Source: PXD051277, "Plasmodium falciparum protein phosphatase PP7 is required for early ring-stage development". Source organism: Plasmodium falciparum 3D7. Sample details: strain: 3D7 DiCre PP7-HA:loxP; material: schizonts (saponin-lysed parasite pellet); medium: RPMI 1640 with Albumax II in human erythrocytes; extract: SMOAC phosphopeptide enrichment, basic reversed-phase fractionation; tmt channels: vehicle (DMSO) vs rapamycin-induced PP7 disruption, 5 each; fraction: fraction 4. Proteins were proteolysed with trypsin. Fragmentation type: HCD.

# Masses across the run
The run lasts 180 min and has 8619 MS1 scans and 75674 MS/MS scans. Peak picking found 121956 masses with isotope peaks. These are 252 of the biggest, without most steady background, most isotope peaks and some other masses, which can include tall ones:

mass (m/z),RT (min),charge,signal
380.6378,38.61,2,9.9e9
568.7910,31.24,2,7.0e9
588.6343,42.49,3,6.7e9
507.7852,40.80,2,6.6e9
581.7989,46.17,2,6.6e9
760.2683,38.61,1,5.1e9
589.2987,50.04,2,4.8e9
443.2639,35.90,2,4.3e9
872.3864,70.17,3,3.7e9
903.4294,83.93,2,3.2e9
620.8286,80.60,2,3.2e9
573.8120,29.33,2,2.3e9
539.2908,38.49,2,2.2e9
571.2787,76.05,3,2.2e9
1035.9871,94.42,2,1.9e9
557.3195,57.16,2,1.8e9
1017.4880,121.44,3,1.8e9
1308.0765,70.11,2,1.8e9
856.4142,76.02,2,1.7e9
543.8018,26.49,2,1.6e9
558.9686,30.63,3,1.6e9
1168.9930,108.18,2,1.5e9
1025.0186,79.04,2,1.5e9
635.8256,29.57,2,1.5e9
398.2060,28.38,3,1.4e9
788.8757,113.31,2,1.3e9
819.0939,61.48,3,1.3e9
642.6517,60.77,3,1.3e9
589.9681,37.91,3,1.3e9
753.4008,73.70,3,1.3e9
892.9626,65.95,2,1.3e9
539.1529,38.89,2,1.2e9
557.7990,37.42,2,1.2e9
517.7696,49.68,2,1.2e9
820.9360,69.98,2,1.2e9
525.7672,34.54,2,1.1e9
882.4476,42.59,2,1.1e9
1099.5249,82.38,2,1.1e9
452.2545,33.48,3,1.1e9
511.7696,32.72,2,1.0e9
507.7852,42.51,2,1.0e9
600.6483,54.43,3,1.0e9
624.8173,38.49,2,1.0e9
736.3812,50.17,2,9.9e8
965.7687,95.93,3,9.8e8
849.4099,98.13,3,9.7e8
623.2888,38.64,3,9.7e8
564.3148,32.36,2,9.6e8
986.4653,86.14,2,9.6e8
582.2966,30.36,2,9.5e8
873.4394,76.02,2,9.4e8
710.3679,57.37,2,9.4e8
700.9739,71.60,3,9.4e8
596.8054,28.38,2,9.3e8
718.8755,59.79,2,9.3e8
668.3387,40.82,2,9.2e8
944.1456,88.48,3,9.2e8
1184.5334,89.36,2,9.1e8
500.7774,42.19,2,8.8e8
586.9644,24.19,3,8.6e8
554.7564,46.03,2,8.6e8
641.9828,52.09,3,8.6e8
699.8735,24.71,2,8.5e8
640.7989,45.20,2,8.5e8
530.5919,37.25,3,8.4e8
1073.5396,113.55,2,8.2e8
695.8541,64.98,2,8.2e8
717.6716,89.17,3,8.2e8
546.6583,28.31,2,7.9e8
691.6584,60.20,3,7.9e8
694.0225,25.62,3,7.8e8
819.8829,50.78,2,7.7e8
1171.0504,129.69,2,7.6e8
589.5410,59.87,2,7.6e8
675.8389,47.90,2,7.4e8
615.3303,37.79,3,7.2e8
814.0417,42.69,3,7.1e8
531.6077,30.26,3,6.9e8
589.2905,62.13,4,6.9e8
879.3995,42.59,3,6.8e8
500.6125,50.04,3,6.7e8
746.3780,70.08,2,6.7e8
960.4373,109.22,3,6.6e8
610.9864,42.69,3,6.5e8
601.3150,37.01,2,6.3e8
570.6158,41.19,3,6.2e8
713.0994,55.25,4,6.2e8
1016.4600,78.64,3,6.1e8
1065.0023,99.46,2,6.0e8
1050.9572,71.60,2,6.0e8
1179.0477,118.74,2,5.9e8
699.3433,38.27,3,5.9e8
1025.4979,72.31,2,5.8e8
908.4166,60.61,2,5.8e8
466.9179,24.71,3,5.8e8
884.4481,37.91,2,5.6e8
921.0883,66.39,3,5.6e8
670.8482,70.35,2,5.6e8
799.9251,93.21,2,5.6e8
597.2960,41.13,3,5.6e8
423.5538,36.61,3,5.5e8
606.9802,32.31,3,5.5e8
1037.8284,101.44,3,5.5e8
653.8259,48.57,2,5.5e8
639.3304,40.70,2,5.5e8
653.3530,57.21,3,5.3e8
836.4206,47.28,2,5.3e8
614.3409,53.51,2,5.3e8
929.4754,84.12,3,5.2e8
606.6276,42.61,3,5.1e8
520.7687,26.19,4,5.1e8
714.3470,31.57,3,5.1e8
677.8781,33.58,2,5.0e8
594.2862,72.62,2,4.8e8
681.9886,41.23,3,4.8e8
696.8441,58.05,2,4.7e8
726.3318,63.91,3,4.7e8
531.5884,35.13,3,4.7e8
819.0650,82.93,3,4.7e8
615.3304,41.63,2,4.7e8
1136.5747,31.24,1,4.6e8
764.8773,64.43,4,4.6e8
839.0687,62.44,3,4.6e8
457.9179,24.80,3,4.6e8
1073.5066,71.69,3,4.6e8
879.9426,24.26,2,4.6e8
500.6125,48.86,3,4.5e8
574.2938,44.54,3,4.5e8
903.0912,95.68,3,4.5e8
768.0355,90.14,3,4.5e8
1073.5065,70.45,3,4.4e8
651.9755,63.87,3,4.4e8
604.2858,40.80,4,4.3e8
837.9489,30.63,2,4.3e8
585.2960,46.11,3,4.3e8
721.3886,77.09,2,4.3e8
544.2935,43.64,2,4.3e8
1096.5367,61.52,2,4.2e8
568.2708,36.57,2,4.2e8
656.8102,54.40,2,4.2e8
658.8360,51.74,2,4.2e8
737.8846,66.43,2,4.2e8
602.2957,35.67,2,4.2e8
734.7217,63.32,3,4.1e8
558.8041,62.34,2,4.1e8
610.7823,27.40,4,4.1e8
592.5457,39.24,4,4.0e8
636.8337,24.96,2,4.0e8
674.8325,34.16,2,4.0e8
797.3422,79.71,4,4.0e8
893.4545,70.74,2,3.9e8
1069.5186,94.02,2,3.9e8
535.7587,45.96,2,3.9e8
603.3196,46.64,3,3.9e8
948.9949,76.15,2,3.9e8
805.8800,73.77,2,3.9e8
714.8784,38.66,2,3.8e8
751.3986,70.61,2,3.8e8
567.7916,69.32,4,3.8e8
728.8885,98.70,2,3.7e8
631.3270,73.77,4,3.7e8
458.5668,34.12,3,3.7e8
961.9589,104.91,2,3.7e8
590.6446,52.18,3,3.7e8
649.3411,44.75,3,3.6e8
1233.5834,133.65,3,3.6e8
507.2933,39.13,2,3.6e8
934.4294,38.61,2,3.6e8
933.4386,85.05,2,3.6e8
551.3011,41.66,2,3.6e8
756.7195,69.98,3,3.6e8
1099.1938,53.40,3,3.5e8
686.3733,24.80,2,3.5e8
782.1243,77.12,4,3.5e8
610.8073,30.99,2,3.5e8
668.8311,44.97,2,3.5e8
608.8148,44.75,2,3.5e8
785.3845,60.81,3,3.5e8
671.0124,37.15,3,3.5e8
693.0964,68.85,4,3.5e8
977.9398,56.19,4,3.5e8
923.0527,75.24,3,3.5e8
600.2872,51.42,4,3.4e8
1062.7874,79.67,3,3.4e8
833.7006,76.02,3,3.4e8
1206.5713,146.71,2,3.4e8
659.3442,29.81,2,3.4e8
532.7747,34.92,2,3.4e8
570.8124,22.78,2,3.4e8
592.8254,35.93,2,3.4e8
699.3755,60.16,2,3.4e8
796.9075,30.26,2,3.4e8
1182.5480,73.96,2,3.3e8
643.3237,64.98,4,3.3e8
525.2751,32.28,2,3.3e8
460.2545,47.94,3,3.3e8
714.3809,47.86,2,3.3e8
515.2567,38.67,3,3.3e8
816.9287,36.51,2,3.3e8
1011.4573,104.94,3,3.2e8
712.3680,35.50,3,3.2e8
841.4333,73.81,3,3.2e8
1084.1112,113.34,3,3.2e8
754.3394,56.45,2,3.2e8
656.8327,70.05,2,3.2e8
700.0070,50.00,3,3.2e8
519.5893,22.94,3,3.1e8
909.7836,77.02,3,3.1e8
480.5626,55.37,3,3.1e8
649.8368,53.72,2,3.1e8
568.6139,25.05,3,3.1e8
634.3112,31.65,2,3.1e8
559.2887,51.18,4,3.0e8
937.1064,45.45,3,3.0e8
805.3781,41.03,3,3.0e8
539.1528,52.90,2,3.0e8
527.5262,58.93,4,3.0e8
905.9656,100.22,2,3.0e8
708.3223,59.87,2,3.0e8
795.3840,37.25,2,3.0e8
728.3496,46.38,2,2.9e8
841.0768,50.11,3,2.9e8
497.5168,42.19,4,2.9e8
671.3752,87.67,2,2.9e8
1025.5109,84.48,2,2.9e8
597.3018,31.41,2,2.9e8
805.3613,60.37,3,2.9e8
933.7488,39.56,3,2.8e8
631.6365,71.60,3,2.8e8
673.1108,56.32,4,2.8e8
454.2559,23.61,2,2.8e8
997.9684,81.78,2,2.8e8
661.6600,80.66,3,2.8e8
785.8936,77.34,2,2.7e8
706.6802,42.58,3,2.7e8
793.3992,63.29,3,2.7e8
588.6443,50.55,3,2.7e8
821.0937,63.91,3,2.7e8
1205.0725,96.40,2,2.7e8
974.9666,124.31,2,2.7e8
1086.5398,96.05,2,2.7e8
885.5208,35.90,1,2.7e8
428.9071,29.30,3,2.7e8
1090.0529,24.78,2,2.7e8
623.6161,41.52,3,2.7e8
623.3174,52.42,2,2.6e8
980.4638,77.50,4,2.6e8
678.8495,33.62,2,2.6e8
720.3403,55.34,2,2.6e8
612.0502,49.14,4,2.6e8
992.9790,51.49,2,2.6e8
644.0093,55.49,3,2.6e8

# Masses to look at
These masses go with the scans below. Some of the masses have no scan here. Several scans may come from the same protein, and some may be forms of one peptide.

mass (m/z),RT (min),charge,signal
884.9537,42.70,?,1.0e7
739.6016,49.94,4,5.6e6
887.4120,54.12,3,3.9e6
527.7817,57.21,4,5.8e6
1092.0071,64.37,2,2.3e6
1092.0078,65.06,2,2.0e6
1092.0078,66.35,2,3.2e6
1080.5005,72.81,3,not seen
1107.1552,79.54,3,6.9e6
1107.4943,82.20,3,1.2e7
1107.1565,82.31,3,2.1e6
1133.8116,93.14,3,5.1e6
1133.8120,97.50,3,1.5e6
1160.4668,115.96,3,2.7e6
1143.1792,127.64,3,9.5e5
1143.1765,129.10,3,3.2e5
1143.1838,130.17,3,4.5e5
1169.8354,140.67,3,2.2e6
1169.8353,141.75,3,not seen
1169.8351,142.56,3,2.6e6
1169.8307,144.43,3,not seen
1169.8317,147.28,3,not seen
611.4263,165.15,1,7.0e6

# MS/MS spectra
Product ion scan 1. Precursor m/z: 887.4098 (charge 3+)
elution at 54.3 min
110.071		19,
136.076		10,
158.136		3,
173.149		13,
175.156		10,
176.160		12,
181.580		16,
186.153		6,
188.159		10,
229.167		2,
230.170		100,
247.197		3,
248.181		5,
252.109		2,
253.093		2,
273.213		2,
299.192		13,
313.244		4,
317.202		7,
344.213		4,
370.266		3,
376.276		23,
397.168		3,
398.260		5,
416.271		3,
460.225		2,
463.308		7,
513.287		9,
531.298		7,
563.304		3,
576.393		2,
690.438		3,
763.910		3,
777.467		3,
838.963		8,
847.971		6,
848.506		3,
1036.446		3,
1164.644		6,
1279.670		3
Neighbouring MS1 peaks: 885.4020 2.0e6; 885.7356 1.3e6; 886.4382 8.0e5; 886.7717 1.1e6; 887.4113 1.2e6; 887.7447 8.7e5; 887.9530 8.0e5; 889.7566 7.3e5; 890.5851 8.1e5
Peptide: [TMT6plex]-S[Phospho]YTQDDDYNEEEEK[TMT6plex]K[TMT6plex]
Conf.: low
Other contenders: [TMT6plex]-SYT[Phospho]QDDDYNEEEEK[TMT6plex]K[TMT6plex] (very low)
Positional isomers that this scan does not fully resolve.
Protein: RNA-binding protein 25, putative (PF3D7_0610200, C6KSU9)
Peak labels (best match): 230.170 (tag ion); 376.276 (y1); 136.076 (imm(Y)); 563.304 (b3-H3PO4); 397.168 (b1); 763.910 (y8 2+); 1036.446 (b7-H3PO4)

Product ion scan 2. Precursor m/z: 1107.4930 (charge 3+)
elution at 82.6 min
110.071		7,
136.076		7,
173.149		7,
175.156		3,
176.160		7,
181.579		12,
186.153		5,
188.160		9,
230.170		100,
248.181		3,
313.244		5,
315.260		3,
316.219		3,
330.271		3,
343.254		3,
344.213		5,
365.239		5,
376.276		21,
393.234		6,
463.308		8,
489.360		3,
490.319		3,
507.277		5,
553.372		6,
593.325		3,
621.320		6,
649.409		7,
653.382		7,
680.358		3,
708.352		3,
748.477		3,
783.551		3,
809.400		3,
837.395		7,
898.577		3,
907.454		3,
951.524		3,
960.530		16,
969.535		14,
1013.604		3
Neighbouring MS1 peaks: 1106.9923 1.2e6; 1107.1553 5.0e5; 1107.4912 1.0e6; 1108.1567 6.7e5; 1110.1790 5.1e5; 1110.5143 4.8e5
Peptide: [TMT6plex]-YNNSEYS[Phospho]YNS[Phospho]DEEDDK[TMT6plex]VSVSK[TMT6plex] selected as M+1
Conf.: very low
Other contenders: [TMT6plex]-YNNSEY[Phospho]S[Phospho]YNSDEEDDK[TMT6plex]VSVSK[TMT6plex] selected as M+1 (very low); [TMT6plex]-YNNSEY[Phospho]SYNS[Phospho]DEEDDK[TMT6plex]VSVSK[TMT6plex] selected as M+1 (very low); [TMT6plex]-YNNSEY[Phospho]SY[Phospho]NSDEEDDK[TMT6plex]VSVSK[TMT6plex] selected as M+1 (very low)
Positional isomers that this scan does not fully resolve.
Protein: RNA-binding protein 25, putative (PF3D7_0610200, C6KSU9), if the peptide is right
Peak labels (best match): 230.170 (tag ion); 376.276 (y1); 463.308 (y2); 649.409 (y4); 837.395 (b5); 136.076 (imm(Y)); 621.320 (b3); 553.372 (y6 2+); 393.234 (b1); 365.239 (a1); 507.277 (b2); 680.358 (a4); 708.352 (b4); 593.325 (a3); 809.400 (a5); 748.477 (y5)

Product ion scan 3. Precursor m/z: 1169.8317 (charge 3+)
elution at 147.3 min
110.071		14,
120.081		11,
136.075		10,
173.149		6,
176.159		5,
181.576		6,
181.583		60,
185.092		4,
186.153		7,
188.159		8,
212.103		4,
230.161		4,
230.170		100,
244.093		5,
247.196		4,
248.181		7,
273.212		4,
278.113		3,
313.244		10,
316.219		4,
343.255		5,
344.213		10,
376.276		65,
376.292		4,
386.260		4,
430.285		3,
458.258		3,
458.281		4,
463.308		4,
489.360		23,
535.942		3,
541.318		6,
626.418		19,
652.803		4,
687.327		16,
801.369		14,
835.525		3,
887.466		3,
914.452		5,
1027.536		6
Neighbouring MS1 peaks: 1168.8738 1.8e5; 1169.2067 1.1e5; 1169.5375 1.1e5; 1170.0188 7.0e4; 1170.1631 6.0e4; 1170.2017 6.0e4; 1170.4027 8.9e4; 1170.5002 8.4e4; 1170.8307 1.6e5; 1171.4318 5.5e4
Peptide: [TMT6plex]-NNNDNILTS[Phospho]NSGS[Phospho]DDIS[Phospho]FFENNHIK[TMT6plex]
Conf.: very low
Other contenders: [TMT6plex]-NNNDNILTS[Phospho]NS[Phospho]GSDDIS[Phospho]FFENNHIK[TMT6plex] (very low); [TMT6plex]-NNNDNILTS[Phospho]NS[Phospho]GS[Phospho]DDISFFENNHIK[TMT6plex] (very low); [TMT6plex]-NNNDNILT[Phospho]S[Phospho]NSGSDDIS[Phospho]FFENNHIK[TMT6plex] (very low)
Positional isomers that this scan does not fully resolve.
Protein: RNA-binding protein 25, putative (PF3D7_0610200, C6KSU9), if the peptide is right
Peak labels (best match): 230.170 (tag ion); 376.276 (y1); 489.360 (y2); 626.418 (y3); 687.327 (b4); 801.369 (b5); 110.071 (imm(H)); 120.081 (imm(F)); 344.213 (b1); 1027.536 (b7); 914.452 (b6); 316.219 (a1); 458.258 (b2)

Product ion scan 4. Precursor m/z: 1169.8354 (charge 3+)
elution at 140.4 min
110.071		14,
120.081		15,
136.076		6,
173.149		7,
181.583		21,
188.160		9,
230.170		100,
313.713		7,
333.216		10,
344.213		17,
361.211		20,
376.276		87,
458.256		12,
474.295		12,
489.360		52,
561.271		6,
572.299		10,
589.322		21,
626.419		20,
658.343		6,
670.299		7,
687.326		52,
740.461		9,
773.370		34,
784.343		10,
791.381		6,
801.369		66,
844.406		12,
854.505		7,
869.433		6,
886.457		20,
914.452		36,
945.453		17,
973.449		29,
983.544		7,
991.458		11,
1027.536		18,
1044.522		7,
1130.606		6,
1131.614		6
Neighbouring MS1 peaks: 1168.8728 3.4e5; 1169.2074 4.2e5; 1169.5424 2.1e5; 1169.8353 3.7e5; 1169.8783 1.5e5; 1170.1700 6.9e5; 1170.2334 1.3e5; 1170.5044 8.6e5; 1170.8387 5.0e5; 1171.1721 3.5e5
Peptide: [TMT6plex]-NNNDNILTS[Phospho]NS[Phospho]GS[Phospho]DDISFFENNHIK[TMT6plex]
Conf.: very low
Other contenders: [TMT6plex]-NNNDNILTS[Phospho]NSGS[Phospho]DDIS[Phospho]FFENNHIK[TMT6plex] (very low); [TMT6plex]-NNNDNILTS[Phospho]NS[Phospho]GSDDIS[Phospho]FFENNHIK[TMT6plex] (very low); [TMT6plex]-NNNDNILTSNS[Phospho]GS[Phospho]DDIS[Phospho]FFENNHIK[TMT6plex] (very low)
Positional isomers that this scan does not fully resolve.
Protein: RNA-binding protein 25, putative (PF3D7_0610200, C6KSU9), if the peptide is right
Peak labels (best match): 230.170 (tag ion); 376.276 (y1); 801.369 (b5); 687.326 (b4); 489.360 (y2); 914.452 (b6); 773.370 (a5); 626.419 (y3); 886.457 (a6); 1027.536 (b7); 344.213 (b1); 120.081 (imm(F)); 110.071 (imm(H)); 458.256 (b2); 572.299 (b3); 784.343 (b5-NH3); 740.461 (y4); 983.544 (y6); 670.299 (b4-NH3); 313.713 (y3 2+); 854.505 (y5); 1131.614 (y7 iso1); 1130.606 (y7)

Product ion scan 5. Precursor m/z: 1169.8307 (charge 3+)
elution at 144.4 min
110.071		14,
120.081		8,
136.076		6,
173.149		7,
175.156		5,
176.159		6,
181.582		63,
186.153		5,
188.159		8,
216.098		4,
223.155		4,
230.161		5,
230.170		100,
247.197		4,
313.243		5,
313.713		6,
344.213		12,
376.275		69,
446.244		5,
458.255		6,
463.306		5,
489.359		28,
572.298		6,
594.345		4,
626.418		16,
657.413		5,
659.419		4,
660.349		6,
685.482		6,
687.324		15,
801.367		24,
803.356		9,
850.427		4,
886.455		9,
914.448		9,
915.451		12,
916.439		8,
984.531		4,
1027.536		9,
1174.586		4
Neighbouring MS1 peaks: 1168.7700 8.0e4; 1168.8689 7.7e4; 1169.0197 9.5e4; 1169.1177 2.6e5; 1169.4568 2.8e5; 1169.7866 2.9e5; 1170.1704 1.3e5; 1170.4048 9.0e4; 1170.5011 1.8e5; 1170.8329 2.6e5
Peptide: [TMT6plex]-NNNDNILTS[Phospho]NSGS[Phospho]DDIS[Phospho]FFENNHIK[TMT6plex]
Conf.: very low
Other contenders: [TMT6plex]-NNNDNILTS[Phospho]NS[Phospho]GSDDIS[Phospho]FFENNHIK[TMT6plex] (very low); [TMT6plex]-NNNDNILTS[Phospho]NS[Phospho]GS[Phospho]DDISFFENNHIK[TMT6plex] (very low); [TMT6plex]-NNNDNILTSNS[Phospho]GS[Phospho]DDIS[Phospho]FFENNHIK[TMT6plex] (very low)
Positional isomers that this scan does not fully resolve.
Protein: RNA-binding protein 25, putative (PF3D7_0610200, C6KSU9), if the peptide is right
Peak labels (best match): 230.170 (tag ion); 376.275 (y1); 489.359 (y2); 801.367 (b5); 626.418 (y3); 687.324 (b4); 110.071 (imm(H)); 344.213 (b1); 886.455 (a6); 914.448 (b6); 1027.536 (b7); 120.081 (imm(F)); 458.255 (b2); 313.713 (y3 2+); 572.298 (b3)

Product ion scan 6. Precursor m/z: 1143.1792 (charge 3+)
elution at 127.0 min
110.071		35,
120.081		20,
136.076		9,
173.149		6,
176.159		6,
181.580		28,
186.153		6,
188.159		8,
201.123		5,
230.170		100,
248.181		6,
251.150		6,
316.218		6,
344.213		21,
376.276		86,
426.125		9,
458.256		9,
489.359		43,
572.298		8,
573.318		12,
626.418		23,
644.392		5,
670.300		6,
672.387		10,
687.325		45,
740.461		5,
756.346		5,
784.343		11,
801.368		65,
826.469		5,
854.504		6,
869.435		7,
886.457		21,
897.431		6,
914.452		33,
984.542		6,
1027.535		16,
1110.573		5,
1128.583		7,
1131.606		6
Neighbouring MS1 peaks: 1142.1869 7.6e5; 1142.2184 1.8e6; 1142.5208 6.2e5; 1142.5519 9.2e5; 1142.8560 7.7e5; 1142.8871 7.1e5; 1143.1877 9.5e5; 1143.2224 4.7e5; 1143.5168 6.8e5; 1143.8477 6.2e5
Peptide: [TMT6plex]-NNNDNILTSNS[Phospho]GSDDIS[Phospho]FFENNHIK[TMT6plex]
Conf.: very low
Other contenders: [TMT6plex]-NNNDNILTSNSGS[Phospho]DDIS[Phospho]FFENNHIK[TMT6plex] (very low); [TMT6plex]-NNNDNILTSNS[Phospho]GS[Phospho]DDISFFENNHIK[TMT6plex] (very low); [TMT6plex]-NNNDNILTS[Phospho]NSGSDDIS[Phospho]FFENNHIK[TMT6plex] (very low)
Positional isomers that this scan does not fully resolve.
Protein: RNA-binding protein 25, putative (PF3D7_0610200, C6KSU9), if the peptide is right
Peak labels (best match): 230.170 (tag ion); 376.276 (y1); 801.368 (b5); 687.325 (b4); 489.359 (y2); 110.071 (imm(H)); 914.452 (b6); 626.418 (y3); 344.213 (b1); 886.457 (a6); 120.081 (imm(F)); 1027.535 (b7); 784.343 (b5-NH3); 458.256 (b2); 572.298 (b3); 1128.583 (b8); 316.218 (a1); 854.504 (y5); 670.300 (b4-NH3); 251.150 (int(HI)); 897.431 (b6-NH3); 740.461 (y4); 1110.573 (b8-H2O)

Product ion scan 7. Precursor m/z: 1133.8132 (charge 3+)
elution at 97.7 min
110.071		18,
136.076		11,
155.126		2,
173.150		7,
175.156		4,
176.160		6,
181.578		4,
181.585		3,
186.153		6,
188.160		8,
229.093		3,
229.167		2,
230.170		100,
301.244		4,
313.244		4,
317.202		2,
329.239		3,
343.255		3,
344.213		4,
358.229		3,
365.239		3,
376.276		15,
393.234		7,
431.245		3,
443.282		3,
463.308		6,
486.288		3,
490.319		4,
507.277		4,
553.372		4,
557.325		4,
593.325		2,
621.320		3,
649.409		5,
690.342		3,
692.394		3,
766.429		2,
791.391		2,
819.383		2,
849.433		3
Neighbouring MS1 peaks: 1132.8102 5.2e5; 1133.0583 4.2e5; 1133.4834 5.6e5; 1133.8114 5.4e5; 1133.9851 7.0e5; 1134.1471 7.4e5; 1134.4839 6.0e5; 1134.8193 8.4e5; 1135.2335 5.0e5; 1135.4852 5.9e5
Peptide: [TMT6plex]-YNNS[Phospho]EYS[Phospho]YNS[Phospho]DEEDDK[TMT6plex]VSVSK[TMT6plex]
Conf.: very low
Other contenders: [TMT6plex]-YNNS[Phospho]EY[Phospho]SYNS[Phospho]DEEDDK[TMT6plex]VSVSK[TMT6plex] (very low); [TMT6plex]-YNNS[Phospho]EY[Phospho]S[Phospho]YNSDEEDDK[TMT6plex]VSVSK[TMT6plex] (very low); [TMT6plex]-YNNS[Phospho]EYSY[Phospho]NS[Phospho]DEEDDK[TMT6plex]VSVSK[TMT6plex] (very low)
Positional isomers that this scan does not fully resolve.
Protein: RNA-binding protein 25, putative (PF3D7_0610200, C6KSU9), if the peptide is right
Peak labels (best match): 230.170 (tag ion); 376.276 (y1); 136.076 (imm(Y)); 393.234 (b1); 463.308 (y2); 649.409 (y4); 507.277 (b2); 553.372 (y6 2+); 621.320 (b3); 365.239 (a1); 690.342 (b4-H3PO4); 819.383 (b5-H3PO4); 593.325 (a3)

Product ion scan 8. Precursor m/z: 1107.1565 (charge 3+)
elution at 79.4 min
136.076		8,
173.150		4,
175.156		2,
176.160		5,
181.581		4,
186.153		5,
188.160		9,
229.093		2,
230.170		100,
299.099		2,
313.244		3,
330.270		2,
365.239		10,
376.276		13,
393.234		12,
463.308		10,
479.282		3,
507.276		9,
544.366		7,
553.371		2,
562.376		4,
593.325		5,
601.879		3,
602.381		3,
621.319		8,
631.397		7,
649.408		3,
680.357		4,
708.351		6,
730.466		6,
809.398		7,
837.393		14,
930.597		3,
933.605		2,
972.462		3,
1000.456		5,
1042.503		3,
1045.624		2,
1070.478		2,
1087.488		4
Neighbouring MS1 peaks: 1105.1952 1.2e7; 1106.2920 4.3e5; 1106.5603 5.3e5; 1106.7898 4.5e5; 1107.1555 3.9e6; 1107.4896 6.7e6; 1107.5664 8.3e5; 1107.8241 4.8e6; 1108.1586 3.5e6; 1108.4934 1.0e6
Peptide: [TMT6plex]-YNNSEYSYNS[Phospho]DEEDDK[TMT6plex]VS[Phospho]VSK[TMT6plex]
Conf.: low
Other contenders: [TMT6plex]-YNNSEYSY[Phospho]NSDEEDDK[TMT6plex]VS[Phospho]VSK[TMT6plex] (very low)
Positional isomers that this scan does not fully resolve.
Protein: RNA-binding protein 25, putative (PF3D7_0610200, C6KSU9)
Peak labels (best match): 230.170 (tag ion); 837.393 (b5); 376.276 (y1); 393.234 (b1); 463.308 (y2); 365.239 (a1); 507.276 (b2); 621.319 (b3); 136.076 (imm(Y)); 544.366 (y3-H2O); 809.398 (a5); 631.397 (y4-H3PO4); 708.351 (b4); 730.466 (y5-H3PO4); 1000.456 (b6); 593.325 (a3); 562.376 (y3); 680.357 (a4); 1087.488 (b7); 972.462 (a6); 602.381 (y7-H3PO4 2+ iso1); 479.282 (a2); 601.879 (y7-H3PO4 2+); 229.093 (int(NN))

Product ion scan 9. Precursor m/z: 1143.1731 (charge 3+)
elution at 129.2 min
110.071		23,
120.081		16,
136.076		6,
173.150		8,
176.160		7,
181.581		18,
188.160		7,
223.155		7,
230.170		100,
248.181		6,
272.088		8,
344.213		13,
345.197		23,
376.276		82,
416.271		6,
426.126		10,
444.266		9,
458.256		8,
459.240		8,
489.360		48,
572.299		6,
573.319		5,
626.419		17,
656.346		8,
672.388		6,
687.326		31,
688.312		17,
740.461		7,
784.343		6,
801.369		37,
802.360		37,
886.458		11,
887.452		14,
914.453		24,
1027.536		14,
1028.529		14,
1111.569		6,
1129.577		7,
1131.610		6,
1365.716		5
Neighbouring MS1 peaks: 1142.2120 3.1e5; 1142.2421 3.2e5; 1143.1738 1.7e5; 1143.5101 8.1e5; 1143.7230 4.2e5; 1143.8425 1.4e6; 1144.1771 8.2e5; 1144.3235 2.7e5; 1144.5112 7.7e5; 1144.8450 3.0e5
Peptide: [TMT6plex]-NNNDNILTS[Phospho]NSGSDDIS[Phospho]FFENNHIK[TMT6plex]
Conf.: very low
Other contenders: [TMT6plex]-NNNDNILTS[Phospho]NS[Phospho]GSDDISFFENNHIK[TMT6plex] (very low); [TMT6plex]-NNNDNILTS[Phospho]NSGS[Phospho]DDISFFENNHIK[TMT6plex] (very low); [TMT6plex]-NNNDNILTSNS[Phospho]GSDDIS[Phospho]FFENNHIK[TMT6plex] (very low)
Positional isomers that this scan does not fully resolve.
Protein: RNA-binding protein 25, putative (PF3D7_0610200, C6KSU9), if the peptide is right
Peak labels (best match): 230.170 (tag ion); 376.276 (y1); 489.360 (y2); 801.369 (b5); 687.326 (b4); 914.453 (b6); 110.071 (imm(H)); 626.419 (y3); 120.081 (imm(F)); 1027.536 (b7); 344.213 (b1); 886.458 (a6); 458.256 (b2); 740.461 (y4); 572.299 (b3); 784.343 (b5-NH3)

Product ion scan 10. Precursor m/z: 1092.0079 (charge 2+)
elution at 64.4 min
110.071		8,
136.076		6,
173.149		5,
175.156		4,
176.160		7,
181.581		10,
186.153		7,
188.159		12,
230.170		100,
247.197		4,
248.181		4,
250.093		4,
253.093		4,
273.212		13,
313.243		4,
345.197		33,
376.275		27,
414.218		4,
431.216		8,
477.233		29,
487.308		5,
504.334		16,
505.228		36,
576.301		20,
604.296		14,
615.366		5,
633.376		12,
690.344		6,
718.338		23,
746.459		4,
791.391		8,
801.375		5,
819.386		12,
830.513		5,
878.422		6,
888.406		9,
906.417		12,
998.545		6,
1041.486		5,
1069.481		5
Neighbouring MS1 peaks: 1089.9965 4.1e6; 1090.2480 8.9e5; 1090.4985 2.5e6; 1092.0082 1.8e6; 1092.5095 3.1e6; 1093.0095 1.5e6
Peptide: [TMT6plex]-DC[Carbamidomethyl]VNTSYS[Phospho]SNIEQK[TMT6plex]
Conf.: low
Other contenders: [TMT6plex]-DC[Carbamidomethyl]VNTSYSS[Phospho]NIEQK[TMT6plex] (low)
Positional isomers that this scan does not fully resolve.
Protein: RNA-binding protein 25, putative (PF3D7_0610200, C6KSU9)
Peak labels (best match): 230.170 (tag ion); 505.228 (b2); 345.197 (b1); 477.233 (a2); 376.275 (y1); 718.338 (b4); 576.301 (a3); 504.334 (y2); 604.296 (b3); 819.386 (b5); 633.376 (y3); 906.417 (b6); 888.406 (b6-H2O); 791.391 (a5); 690.344 (a4); 136.076 (imm(Y)); 878.422 (a6); 1069.481 (b7); 801.375 (b5-H2O); 615.366 (y3-H2O); 487.308 (y2-NH3); 1041.486 (a7); 746.459 (y4)

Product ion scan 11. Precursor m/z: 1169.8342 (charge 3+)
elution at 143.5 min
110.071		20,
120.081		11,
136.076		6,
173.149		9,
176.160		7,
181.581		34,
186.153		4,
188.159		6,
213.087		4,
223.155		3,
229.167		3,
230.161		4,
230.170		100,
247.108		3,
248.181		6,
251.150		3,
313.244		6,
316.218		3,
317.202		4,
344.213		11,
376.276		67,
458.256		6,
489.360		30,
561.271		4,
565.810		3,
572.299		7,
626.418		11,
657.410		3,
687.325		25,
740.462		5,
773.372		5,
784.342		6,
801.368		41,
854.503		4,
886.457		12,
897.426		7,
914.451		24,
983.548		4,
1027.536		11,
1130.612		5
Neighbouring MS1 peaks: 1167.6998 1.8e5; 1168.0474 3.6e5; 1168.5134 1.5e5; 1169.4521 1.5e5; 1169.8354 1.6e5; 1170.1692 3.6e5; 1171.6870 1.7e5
Peptide: [TMT6plex]-NNNDNILT[Phospho]S[Phospho]NS[Phospho]GSDDISFFENNHIK[TMT6plex]
Conf.: very low
Other contenders: [TMT6plex]-NNNDNILT[Phospho]S[Phospho]NSGS[Phospho]DDISFFENNHIK[TMT6plex] (very low); [TMT6plex]-NNNDNILT[Phospho]SNS[Phospho]GS[Phospho]DDISFFENNHIK[TMT6plex] (very low); [TMT6plex]-NNNDNILT[Phospho]S[Phospho]NSGSDDIS[Phospho]FFENNHIK[TMT6plex] (very low)
Positional isomers that this scan does not fully resolve.
Protein: RNA-binding protein 25, putative (PF3D7_0610200, C6KSU9), if the peptide is right
Peak labels (best match): 230.170 (tag ion); 376.276 (y1); 801.368 (b5); 489.360 (y2); 687.325 (b4); 914.451 (b6); 110.071 (imm(H)); 886.457 (a6); 1027.536 (b7); 626.418 (y3); 120.081 (imm(F)); 344.213 (b1); 572.299 (b3); 897.426 (b6-NH3); 784.342 (b5-NH3); 458.256 (b2); 773.372 (a5); 1130.612 (y7); 740.462 (y4); 983.548 (y6); 854.503 (y5); 223.155 (int(HI-CO)); 565.810 (y7 2+); 316.218 (a1); 251.150 (int(HI))

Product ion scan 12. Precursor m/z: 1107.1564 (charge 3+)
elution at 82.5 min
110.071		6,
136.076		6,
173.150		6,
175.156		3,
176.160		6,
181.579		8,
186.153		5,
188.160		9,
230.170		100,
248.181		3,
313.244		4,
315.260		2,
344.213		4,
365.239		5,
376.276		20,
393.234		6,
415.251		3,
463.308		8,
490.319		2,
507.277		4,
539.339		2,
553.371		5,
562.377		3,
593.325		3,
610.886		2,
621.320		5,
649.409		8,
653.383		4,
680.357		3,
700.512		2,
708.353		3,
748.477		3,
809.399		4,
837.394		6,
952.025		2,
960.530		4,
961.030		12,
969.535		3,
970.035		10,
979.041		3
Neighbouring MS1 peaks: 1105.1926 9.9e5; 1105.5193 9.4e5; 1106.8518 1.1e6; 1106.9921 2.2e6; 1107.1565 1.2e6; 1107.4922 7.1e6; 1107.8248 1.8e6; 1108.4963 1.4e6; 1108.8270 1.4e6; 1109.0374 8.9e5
Peptide: [TMT6plex]-YNNSEYS[Phospho]YNS[Phospho]DEEDDK[TMT6plex]VSVSK[TMT6plex]
Conf.: very low
Other contenders: [TMT6plex]-YNNSEY[Phospho]S[Phospho]YNSDEEDDK[TMT6plex]VSVSK[TMT6plex] (very low); [TMT6plex]-YNNSEY[Phospho]SYNS[Phospho]DEEDDK[TMT6plex]VSVSK[TMT6plex] (very low); [TMT6plex]-YNNSEYS[Phospho]Y[Phospho]NSDEEDDK[TMT6plex]VSVSK[TMT6plex] (very low)
Positional isomers that this scan does not fully resolve.
Protein: RNA-binding protein 25, putative (PF3D7_0610200, C6KSU9), if the peptide is right
Peak labels (best match): 230.170 (tag ion); 376.276 (y1); 463.308 (y2); 649.409 (y4); 393.234 (b1); 136.076 (imm(Y)); 837.394 (b5); 621.320 (b3); 365.239 (a1); 553.371 (y6 2+); 507.277 (b2); 809.399 (a5); 748.477 (y5); 708.353 (b4); 680.357 (a4); 562.377 (y3); 593.325 (a3); 610.886 (y7 2+)

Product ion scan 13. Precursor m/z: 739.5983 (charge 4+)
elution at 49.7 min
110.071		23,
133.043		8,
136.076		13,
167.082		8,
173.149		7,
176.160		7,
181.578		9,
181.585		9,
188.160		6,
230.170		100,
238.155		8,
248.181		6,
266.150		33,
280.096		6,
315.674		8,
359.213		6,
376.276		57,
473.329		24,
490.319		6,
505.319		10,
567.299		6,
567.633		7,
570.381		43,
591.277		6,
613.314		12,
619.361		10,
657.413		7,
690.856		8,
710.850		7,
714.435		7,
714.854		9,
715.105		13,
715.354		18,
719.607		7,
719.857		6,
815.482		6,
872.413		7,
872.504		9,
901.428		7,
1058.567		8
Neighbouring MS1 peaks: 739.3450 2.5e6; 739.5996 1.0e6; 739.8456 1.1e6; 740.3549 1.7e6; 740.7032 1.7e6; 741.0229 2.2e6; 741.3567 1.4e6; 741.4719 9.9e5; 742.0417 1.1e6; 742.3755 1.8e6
Peptide: [TMT6plex]-ERDMQYEENEK[TMT6plex]S[Phospho]EENEK[TMT6plex] selected as M+1
Conf.: moderate
Other contenders: [TMT6plex]-ERDMQY[Phospho]EENEK[TMT6plex]SEENEK[TMT6plex] selected as M+1 (very low)
Positional isomers that this scan does not fully resolve.
Protein: RNA-binding protein 25, putative (PF3D7_0610200, C6KSU9)
Peak labels (best match): 230.170 (tag ion); 376.276 (y1); 715.354 (prec-H3PO4 4+ iso2); 715.105 (prec-H3PO4 4+ iso1); 136.076 (imm(Y)); 613.314 (b3-NH3); 505.319 (y2); 619.361 (y3); 714.854 (prec-H3PO4 4+); 315.674 (b3 2+); 872.413 (b5-NH3); 591.277 (b7 2+); 359.213 (b1)

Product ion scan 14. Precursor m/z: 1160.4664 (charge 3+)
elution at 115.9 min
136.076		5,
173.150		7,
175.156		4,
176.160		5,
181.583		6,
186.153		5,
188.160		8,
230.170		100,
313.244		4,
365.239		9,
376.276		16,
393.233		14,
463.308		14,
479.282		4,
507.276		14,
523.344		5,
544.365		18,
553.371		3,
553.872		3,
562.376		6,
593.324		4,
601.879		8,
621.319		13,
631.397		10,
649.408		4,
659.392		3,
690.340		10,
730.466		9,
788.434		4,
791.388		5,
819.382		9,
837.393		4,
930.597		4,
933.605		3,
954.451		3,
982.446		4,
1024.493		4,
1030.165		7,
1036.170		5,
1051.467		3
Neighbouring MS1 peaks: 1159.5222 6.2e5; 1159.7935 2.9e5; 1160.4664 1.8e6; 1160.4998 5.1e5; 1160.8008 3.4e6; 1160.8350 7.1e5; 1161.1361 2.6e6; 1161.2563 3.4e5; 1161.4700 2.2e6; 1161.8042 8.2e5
Peptide: [TMT6plex]-YNNS[Phospho]EYS[Phospho]YNS[Phospho]DEEDDK[TMT6plex]VS[Phospho]VSK[TMT6plex]
Conf.: very low
Other contenders: [TMT6plex]-YNNS[Phospho]EYS[Phospho]Y[Phospho]NSDEEDDK[TMT6plex]VS[Phospho]VSK[TMT6plex] (very low); [TMT6plex]-YNNSEYS[Phospho]Y[Phospho]NS[Phospho]DEEDDK[TMT6plex]VS[Phospho]VSK[TMT6plex] (very low); [TMT6plex]-YNNS[Phospho]EYSY[Phospho]NS[Phospho]DEEDDK[TMT6plex]VS[Phospho]VSK[TMT6plex] (very low)
Positional isomers that this scan does not fully resolve.
Protein: RNA-binding protein 25, putative (PF3D7_0610200, C6KSU9)
Peak labels (best match): 230.170 (tag ion); 544.365 (y3-H2O); 376.276 (y1); 393.233 (b1); 463.308 (y2); 507.276 (b2); 621.319 (b3); 631.397 (y4-H3PO4); 690.340 (b4-H3PO4); 365.239 (a1); 819.382 (b5-H3PO4); 730.466 (y5-H3PO4); 601.879 (y7-H3PO4 2+); 562.376 (y3); 136.076 (imm(Y)); 593.324 (a3); 479.282 (a2); 788.434 (y10-H3PO4 2+); 982.446 (b6-H3PO4); 659.392 (y8-H3PO4 2+)

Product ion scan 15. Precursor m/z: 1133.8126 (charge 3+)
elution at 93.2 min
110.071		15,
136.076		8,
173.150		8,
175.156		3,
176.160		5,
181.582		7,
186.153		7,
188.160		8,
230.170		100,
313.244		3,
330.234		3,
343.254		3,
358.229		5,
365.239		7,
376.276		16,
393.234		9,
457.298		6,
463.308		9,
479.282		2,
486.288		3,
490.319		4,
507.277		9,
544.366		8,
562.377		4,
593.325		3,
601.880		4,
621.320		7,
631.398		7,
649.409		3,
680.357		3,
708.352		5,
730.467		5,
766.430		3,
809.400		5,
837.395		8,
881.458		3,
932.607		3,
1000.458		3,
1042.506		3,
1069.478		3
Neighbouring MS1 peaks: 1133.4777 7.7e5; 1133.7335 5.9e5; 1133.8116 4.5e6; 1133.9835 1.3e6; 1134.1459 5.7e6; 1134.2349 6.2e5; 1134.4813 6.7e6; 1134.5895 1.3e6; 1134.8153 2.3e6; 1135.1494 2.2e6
Peptide: [TMT6plex]-YNNSEYS[Phospho]YNS[Phospho]DEEDDK[TMT6plex]VS[Phospho]VSK[TMT6plex]
Conf.: low
Other contenders: [TMT6plex]-YNNSEYS[Phospho]Y[Phospho]NSDEEDDK[TMT6plex]VS[Phospho]VSK[TMT6plex] (very low); [TMT6plex]-YNNSEYSY[Phospho]NS[Phospho]DEEDDK[TMT6plex]VS[Phospho]VSK[TMT6plex] (very low)
Positional isomers that this scan does not fully resolve.
Protein: RNA-binding protein 25, putative (PF3D7_0610200, C6KSU9)
Peak labels (best match): 230.170 (tag ion); 376.276 (y1); 463.308 (y2); 393.234 (b1); 507.277 (b2); 136.076 (imm(Y)); 837.395 (b5); 544.366 (y3-H2O); 621.320 (b3); 365.239 (a1); 631.398 (y4-H3PO4); 708.352 (b4); 809.400 (a5); 730.467 (y5-H3PO4); 562.377 (y3); 601.880 (y7-H3PO4 2+); 680.357 (a4); 593.325 (a3); 1069.478 (b7-H3PO4); 1000.458 (b6); 479.282 (a2)

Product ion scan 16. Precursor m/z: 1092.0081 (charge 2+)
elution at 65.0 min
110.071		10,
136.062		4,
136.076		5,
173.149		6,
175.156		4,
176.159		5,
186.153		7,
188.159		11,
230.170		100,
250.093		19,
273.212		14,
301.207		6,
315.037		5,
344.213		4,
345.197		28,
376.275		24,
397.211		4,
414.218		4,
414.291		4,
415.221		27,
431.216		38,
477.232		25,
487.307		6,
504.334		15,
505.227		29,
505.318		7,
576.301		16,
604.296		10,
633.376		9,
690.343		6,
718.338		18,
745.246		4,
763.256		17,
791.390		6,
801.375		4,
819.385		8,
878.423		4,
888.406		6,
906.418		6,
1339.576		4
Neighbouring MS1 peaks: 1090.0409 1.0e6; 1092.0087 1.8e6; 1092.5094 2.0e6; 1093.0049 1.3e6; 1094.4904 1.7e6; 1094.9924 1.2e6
Peptide: [TMT6plex]-DC[Carbamidomethyl]VNTSYS[Phospho]SNIEQK[TMT6plex]
Conf.: low
Other contenders: [TMT6plex]-DC[Carbamidomethyl]VNTSYSS[Phospho]NIEQK[TMT6plex] (very low)
Positional isomers that this scan does not fully resolve.
Protein: RNA-binding protein 25, putative (PF3D7_0610200, C6KSU9)
Peak labels (best match): 230.170 (tag ion); 505.227 (b2); 345.197 (b1); 477.232 (a2); 376.275 (y1); 718.338 (b4); 576.301 (a3); 504.334 (y2); 604.296 (b3); 633.376 (y3); 819.385 (b5); 791.390 (a5); 888.406 (b6-H2O); 487.307 (y2-NH3); 906.418 (b6); 690.343 (a4); 136.076 (imm(Y)); 1339.576 (b10-H3PO4); 878.423 (a6); 801.375 (b5-H2O)

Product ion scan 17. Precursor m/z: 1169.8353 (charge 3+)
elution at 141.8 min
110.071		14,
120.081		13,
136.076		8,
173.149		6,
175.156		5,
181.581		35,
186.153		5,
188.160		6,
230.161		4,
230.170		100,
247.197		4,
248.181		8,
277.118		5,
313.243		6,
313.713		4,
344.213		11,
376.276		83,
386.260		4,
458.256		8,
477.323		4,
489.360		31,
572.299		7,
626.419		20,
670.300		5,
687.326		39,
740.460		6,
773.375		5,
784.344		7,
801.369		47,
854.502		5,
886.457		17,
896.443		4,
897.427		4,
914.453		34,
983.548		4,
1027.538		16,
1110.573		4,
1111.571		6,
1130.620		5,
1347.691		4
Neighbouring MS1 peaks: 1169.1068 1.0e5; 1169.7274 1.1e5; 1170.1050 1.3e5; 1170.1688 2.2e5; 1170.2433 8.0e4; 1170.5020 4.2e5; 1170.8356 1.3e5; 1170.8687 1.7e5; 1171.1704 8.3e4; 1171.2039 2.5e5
Peptide: [TMT6plex]-NNNDNILT[Phospho]SNS[Phospho]GS[Phospho]DDISFFENNHIK[TMT6plex]
Conf.: very low
Other contenders: [TMT6plex]-NNNDNILT[Phospho]S[Phospho]NS[Phospho]GSDDISFFENNHIK[TMT6plex] (very low); [TMT6plex]-NNNDNILT[Phospho]S[Phospho]NSGS[Phospho]DDISFFENNHIK[TMT6plex] (very low); [TMT6plex]-NNNDNILTS[Phospho]NS[Phospho]GS[Phospho]DDISFFENNHIK[TMT6plex] (very low)
Positional isomers that this scan does not fully resolve.
Protein: RNA-binding protein 25, putative (PF3D7_0610200, C6KSU9), if the peptide is right
Peak labels (best match): 230.170 (tag ion); 376.276 (y1); 801.369 (b5); 687.326 (b4); 914.453 (b6); 489.360 (y2); 626.419 (y3); 886.457 (a6); 1027.538 (b7); 110.071 (imm(H)); 120.081 (imm(F)); 344.213 (b1); 458.256 (b2); 784.344 (b5-NH3); 572.299 (b3); 1111.571 (b8-H3PO4 iso1); 740.460 (y4); 773.375 (a5); 854.502 (y5); 277.118 (int(FE)); 1130.620 (y7); 670.300 (b4-NH3); 897.427 (b6-NH3); 1347.691 (y9-NH3); 983.548 (y6); 313.713 (y3 2+); 1110.573 (b8-H3PO4); 896.443 (b6-H2O)

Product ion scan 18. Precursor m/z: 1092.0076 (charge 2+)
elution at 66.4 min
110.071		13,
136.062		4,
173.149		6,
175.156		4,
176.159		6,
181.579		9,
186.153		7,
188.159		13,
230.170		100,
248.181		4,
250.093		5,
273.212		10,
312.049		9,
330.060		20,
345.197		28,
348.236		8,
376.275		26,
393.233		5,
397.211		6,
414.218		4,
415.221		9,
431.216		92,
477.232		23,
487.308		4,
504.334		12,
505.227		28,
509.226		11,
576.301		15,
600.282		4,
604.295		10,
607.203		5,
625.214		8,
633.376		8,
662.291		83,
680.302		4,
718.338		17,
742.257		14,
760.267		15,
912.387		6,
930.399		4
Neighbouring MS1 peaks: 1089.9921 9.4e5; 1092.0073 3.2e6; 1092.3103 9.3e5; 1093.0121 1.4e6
Peptide: [TMT6plex]-DC[Carbamidomethyl]VNT[Phospho]SYSSNIEQK[TMT6plex]
Conf.: very low
Other contenders: [TMT6plex]-DC[Carbamidomethyl]VNTSY[Phospho]SSNIEQK[TMT6plex] (very low); [TMT6plex]-DC[Carbamidomethyl]VNTS[Phospho]YSSNIEQK[TMT6plex] (very low); [TMT6plex]-DC[Carbamidomethyl]VNTSYSS[Phospho]NIEQK[TMT6plex] (very low)
Positional isomers that this scan does not fully resolve.
Protein: RNA-binding protein 25, putative (PF3D7_0610200, C6KSU9)
Peak labels (best match): 230.170 (tag ion); 505.227 (b2); 345.197 (b1); 376.275 (y1); 477.232 (a2); 718.338 (b4); 576.301 (a3); 504.334 (y2); 604.295 (b3); 633.376 (y3); 487.308 (y2-NH3)

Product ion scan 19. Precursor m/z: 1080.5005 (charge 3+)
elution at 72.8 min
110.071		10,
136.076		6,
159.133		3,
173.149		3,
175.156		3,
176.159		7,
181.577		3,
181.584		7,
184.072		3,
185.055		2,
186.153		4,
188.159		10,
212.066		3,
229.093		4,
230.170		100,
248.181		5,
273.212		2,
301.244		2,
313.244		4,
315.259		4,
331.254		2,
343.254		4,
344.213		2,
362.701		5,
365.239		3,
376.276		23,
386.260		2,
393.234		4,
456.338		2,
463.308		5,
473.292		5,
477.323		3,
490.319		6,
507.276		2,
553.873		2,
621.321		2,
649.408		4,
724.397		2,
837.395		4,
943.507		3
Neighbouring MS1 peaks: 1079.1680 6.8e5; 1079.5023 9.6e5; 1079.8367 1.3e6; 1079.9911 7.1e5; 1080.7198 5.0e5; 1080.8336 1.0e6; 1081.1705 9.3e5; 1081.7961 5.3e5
Peptide: [TMT6plex]-YNNSEY[Phospho]SYNSDEEDDK[TMT6plex]VSVSK[TMT6plex]
Conf.: very low
Other contenders: [TMT6plex]-YNNSEYS[Phospho]YNSDEEDDK[TMT6plex]VSVSK[TMT6plex] (very low); [TMT6plex]-YNNSEYSYNS[Phospho]DEEDDK[TMT6plex]VSVSK[TMT6plex] (very low); [TMT6plex]-YNNSEYSY[Phospho]NSDEEDDK[TMT6plex]VSVSK[TMT6plex] (very low)
Positional isomers that this scan does not fully resolve.
Protein: RNA-binding protein 25, putative (PF3D7_0610200, C6KSU9)
Peak labels (best match): 230.170 (tag ion); 376.276 (y1); 136.076 (imm(Y)); 463.308 (y2); 837.395 (b5); 393.234 (b1); 649.408 (y4); 365.239 (a1); 507.276 (b2); 621.321 (b3)

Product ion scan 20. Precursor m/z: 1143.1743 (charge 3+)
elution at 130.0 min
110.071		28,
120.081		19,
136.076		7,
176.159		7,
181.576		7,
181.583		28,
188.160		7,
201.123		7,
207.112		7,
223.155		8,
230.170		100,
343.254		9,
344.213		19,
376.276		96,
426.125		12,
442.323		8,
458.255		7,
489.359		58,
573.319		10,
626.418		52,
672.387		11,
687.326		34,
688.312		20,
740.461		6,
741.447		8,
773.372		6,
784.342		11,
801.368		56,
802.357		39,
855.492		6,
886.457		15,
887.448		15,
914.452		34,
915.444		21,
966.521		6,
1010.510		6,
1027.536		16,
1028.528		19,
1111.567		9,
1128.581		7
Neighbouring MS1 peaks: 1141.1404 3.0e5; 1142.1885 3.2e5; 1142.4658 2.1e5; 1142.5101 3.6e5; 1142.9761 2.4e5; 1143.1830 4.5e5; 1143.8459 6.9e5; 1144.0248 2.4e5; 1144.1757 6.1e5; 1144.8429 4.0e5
Peptide: [TMT6plex]-NNNDNILTS[Phospho]NS[Phospho]GSDDISFFENNHIK[TMT6plex]
Conf.: very low
Other contenders: [TMT6plex]-NNNDNILTS[Phospho]NSGS[Phospho]DDISFFENNHIK[TMT6plex] (very low); [TMT6plex]-NNNDNILTS[Phospho]NSGSDDIS[Phospho]FFENNHIK[TMT6plex] (very low); [TMT6plex]-NNNDNILTSNS[Phospho]GSDDIS[Phospho]FFENNHIK[TMT6plex] (very low)
Positional isomers that this scan does not fully resolve.
Protein: RNA-binding protein 25, putative (PF3D7_0610200, C6KSU9), if the peptide is right
Peak labels (best match): 230.170 (tag ion); 376.276 (y1); 489.359 (y2); 801.368 (b5); 626.418 (y3); 914.452 (b6); 687.326 (b4); 110.071 (imm(H)); 120.081 (imm(F)); 344.213 (b1); 1027.536 (b7); 886.457 (a6); 784.342 (b5-NH3); 1111.567 (b8-NH3); 458.255 (b2); 201.123 (int(IS)); 1128.581 (b8); 773.372 (a5); 740.461 (y4); 1010.510 (b7-NH3); 966.521 (y6-NH3)

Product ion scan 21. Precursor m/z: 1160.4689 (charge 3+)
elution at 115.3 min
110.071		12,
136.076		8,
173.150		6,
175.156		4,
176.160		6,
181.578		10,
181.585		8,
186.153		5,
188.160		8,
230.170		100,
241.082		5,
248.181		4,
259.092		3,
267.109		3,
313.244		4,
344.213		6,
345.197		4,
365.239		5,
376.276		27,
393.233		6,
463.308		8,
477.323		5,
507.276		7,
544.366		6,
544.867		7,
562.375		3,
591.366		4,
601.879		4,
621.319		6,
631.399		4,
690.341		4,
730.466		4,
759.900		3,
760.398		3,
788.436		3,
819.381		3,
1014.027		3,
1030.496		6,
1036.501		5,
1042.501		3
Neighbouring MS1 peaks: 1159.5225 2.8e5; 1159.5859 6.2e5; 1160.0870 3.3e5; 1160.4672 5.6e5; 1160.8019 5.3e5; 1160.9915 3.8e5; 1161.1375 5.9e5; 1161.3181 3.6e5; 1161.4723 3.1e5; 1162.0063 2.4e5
Peptide: [TMT6plex]-YNNS[Phospho]EYS[Phospho]YNS[Phospho]DEEDDK[TMT6plex]VS[Phospho]VSK[TMT6plex]
Conf.: very low
Other contenders: [TMT6plex]-YNNS[Phospho]EY[Phospho]S[Phospho]YNSDEEDDK[TMT6plex]VS[Phospho]VSK[TMT6plex] (very low); [TMT6plex]-YNNS[Phospho]EY[Phospho]SYNS[Phospho]DEEDDK[TMT6plex]VS[Phospho]VSK[TMT6plex] (very low); [TMT6plex]-YNNS[Phospho]EYS[Phospho]Y[Phospho]NSDEEDDK[TMT6plex]VS[Phospho]VSK[TMT6plex] (very low)
Positional isomers that this scan does not fully resolve.
Protein: RNA-binding protein 25, putative (PF3D7_0610200, C6KSU9), if the peptide is right
Peak labels (best match): 230.170 (tag ion); 376.276 (y1); 136.076 (imm(Y)); 463.308 (y2); 507.276 (b2); 393.233 (b1); 621.319 (b3); 544.366 (y3-H2O); 365.239 (a1); 690.341 (b4-H3PO4); 730.466 (y5-H3PO4); 631.399 (y4-H3PO4); 601.879 (y7-H3PO4 2+); 788.436 (y10-H3PO4 2+); 819.381 (b5-H3PO4); 562.375 (y3)

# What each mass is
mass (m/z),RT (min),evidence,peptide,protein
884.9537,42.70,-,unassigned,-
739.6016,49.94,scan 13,[TMT6plex]-ERDMQYEENEK[TMT6plex]S[Phospho]EENEK[TMT6plex] selected as M+1 (site uncertain),"RNA-binding protein 25, putative (C6KSU9)"
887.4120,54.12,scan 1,[TMT6plex]-S[Phospho]YTQDDDYNEEEEK[TMT6plex]K[TMT6plex] (site uncertain),"RNA-binding protein 25, putative (C6KSU9)"
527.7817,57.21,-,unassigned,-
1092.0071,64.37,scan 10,[TMT6plex]-DC[Carbamidomethyl]VNTSYS[Phospho]SNIEQK[TMT6plex] (site uncertain),"RNA-binding protein 25, putative (C6KSU9)"
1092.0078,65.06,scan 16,[TMT6plex]-DC[Carbamidomethyl]VNTSYS[Phospho]SNIEQK[TMT6plex] (site uncertain),"RNA-binding protein 25, putative (C6KSU9)"
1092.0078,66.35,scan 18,[TMT6plex]-DC[Carbamidomethyl]VNT[Phospho]SYSSNIEQK[TMT6plex] (site uncertain),"RNA-binding protein 25, putative (C6KSU9)"
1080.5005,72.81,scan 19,[TMT6plex]-YNNSEY[Phospho]SYNSDEEDDK[TMT6plex]VSVSK[TMT6plex] (site uncertain),"RNA-binding protein 25, putative (C6KSU9)"
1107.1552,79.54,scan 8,[TMT6plex]-YNNSEYSYNS[Phospho]DEEDDK[TMT6plex]VS[Phospho]VSK[TMT6plex] (site uncertain),"RNA-binding protein 25, putative (C6KSU9)"
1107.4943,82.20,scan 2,[TMT6plex]-YNNSEYS[Phospho]YNS[Phospho]DEEDDK[TMT6plex]VSVSK[TMT6plex] selected as M+1 (only a guess),"RNA-binding protein 25, putative (C6KSU9), if the peptide is right"
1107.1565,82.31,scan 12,[TMT6plex]-YNNSEYS[Phospho]YNS[Phospho]DEEDDK[TMT6plex]VSVSK[TMT6plex] (only a guess),"RNA-binding protein 25, putative (C6KSU9), if the peptide is right"
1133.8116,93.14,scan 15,[TMT6plex]-YNNSEYS[Phospho]YNS[Phospho]DEEDDK[TMT6plex]VS[Phospho]VSK[TMT6plex] (site uncertain),"RNA-binding protein 25, putative (C6KSU9)"
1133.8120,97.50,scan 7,[TMT6plex]-YNNS[Phospho]EYS[Phospho]YNS[Phospho]DEEDDK[TMT6plex]VSVSK[TMT6plex] (only a guess),"RNA-binding protein 25, putative (C6KSU9), if the peptide is right"
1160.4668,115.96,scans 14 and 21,[TMT6plex]-YNNS[Phospho]EYS[Phospho]YNS[Phospho]DEEDDK[TMT6plex]VS[Phospho]VSK[TMT6plex] (site uncertain),"RNA-binding protein 25, putative (C6KSU9)"
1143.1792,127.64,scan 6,[TMT6plex]-NNNDNILTSNS[Phospho]GSDDIS[Phospho]FFENNHIK[TMT6plex] (only a guess),"RNA-binding protein 25, putative (C6KSU9), if the peptide is right"
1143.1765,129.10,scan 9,[TMT6plex]-NNNDNILTS[Phospho]NSGSDDIS[Phospho]FFENNHIK[TMT6plex] (only a guess),"RNA-binding protein 25, putative (C6KSU9), if the peptide is right"
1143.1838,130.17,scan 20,[TMT6plex]-NNNDNILTS[Phospho]NS[Phospho]GSDDISFFENNHIK[TMT6plex] (only a guess),"RNA-binding protein 25, putative (C6KSU9), if the peptide is right"
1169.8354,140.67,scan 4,[TMT6plex]-NNNDNILTS[Phospho]NS[Phospho]GS[Phospho]DDISFFENNHIK[TMT6plex] (only a guess),"RNA-binding protein 25, putative (C6KSU9), if the peptide is right"
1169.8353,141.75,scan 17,[TMT6plex]-NNNDNILT[Phospho]SNS[Phospho]GS[Phospho]DDISFFENNHIK[TMT6plex] (only a guess),"RNA-binding protein 25, putative (C6KSU9), if the peptide is right"
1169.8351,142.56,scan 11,[TMT6plex]-NNNDNILT[Phospho]S[Phospho]NS[Phospho]GSDDISFFENNHIK[TMT6plex] (only a guess),"RNA-binding protein 25, putative (C6KSU9), if the peptide is right"
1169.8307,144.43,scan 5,[TMT6plex]-NNNDNILTS[Phospho]NSGS[Phospho]DDIS[Phospho]FFENNHIK[TMT6plex] (only a guess),"RNA-binding protein 25, putative (C6KSU9), if the peptide is right"
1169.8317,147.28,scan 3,[TMT6plex]-NNNDNILTS[Phospho]NSGS[Phospho]DDIS[Phospho]FFENNHIK[TMT6plex] (only a guess),"RNA-binding protein 25, putative (C6KSU9), if the peptide is right"
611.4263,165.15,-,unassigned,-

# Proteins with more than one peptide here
- Scans 1, 8, 10, 13, 14, 15, 16, 18 and 19: 4 peptides of RNA-binding protein 25, putative (PF3D7_0610200, C6KSU9). These scans cover residues 143-159, 386-399, 645-659 and 686-706 of its 960 residues. Scans 2, 3, 4, 5, 6, 7, 9, 11, 12, 17, 20 and 21 may belong here too.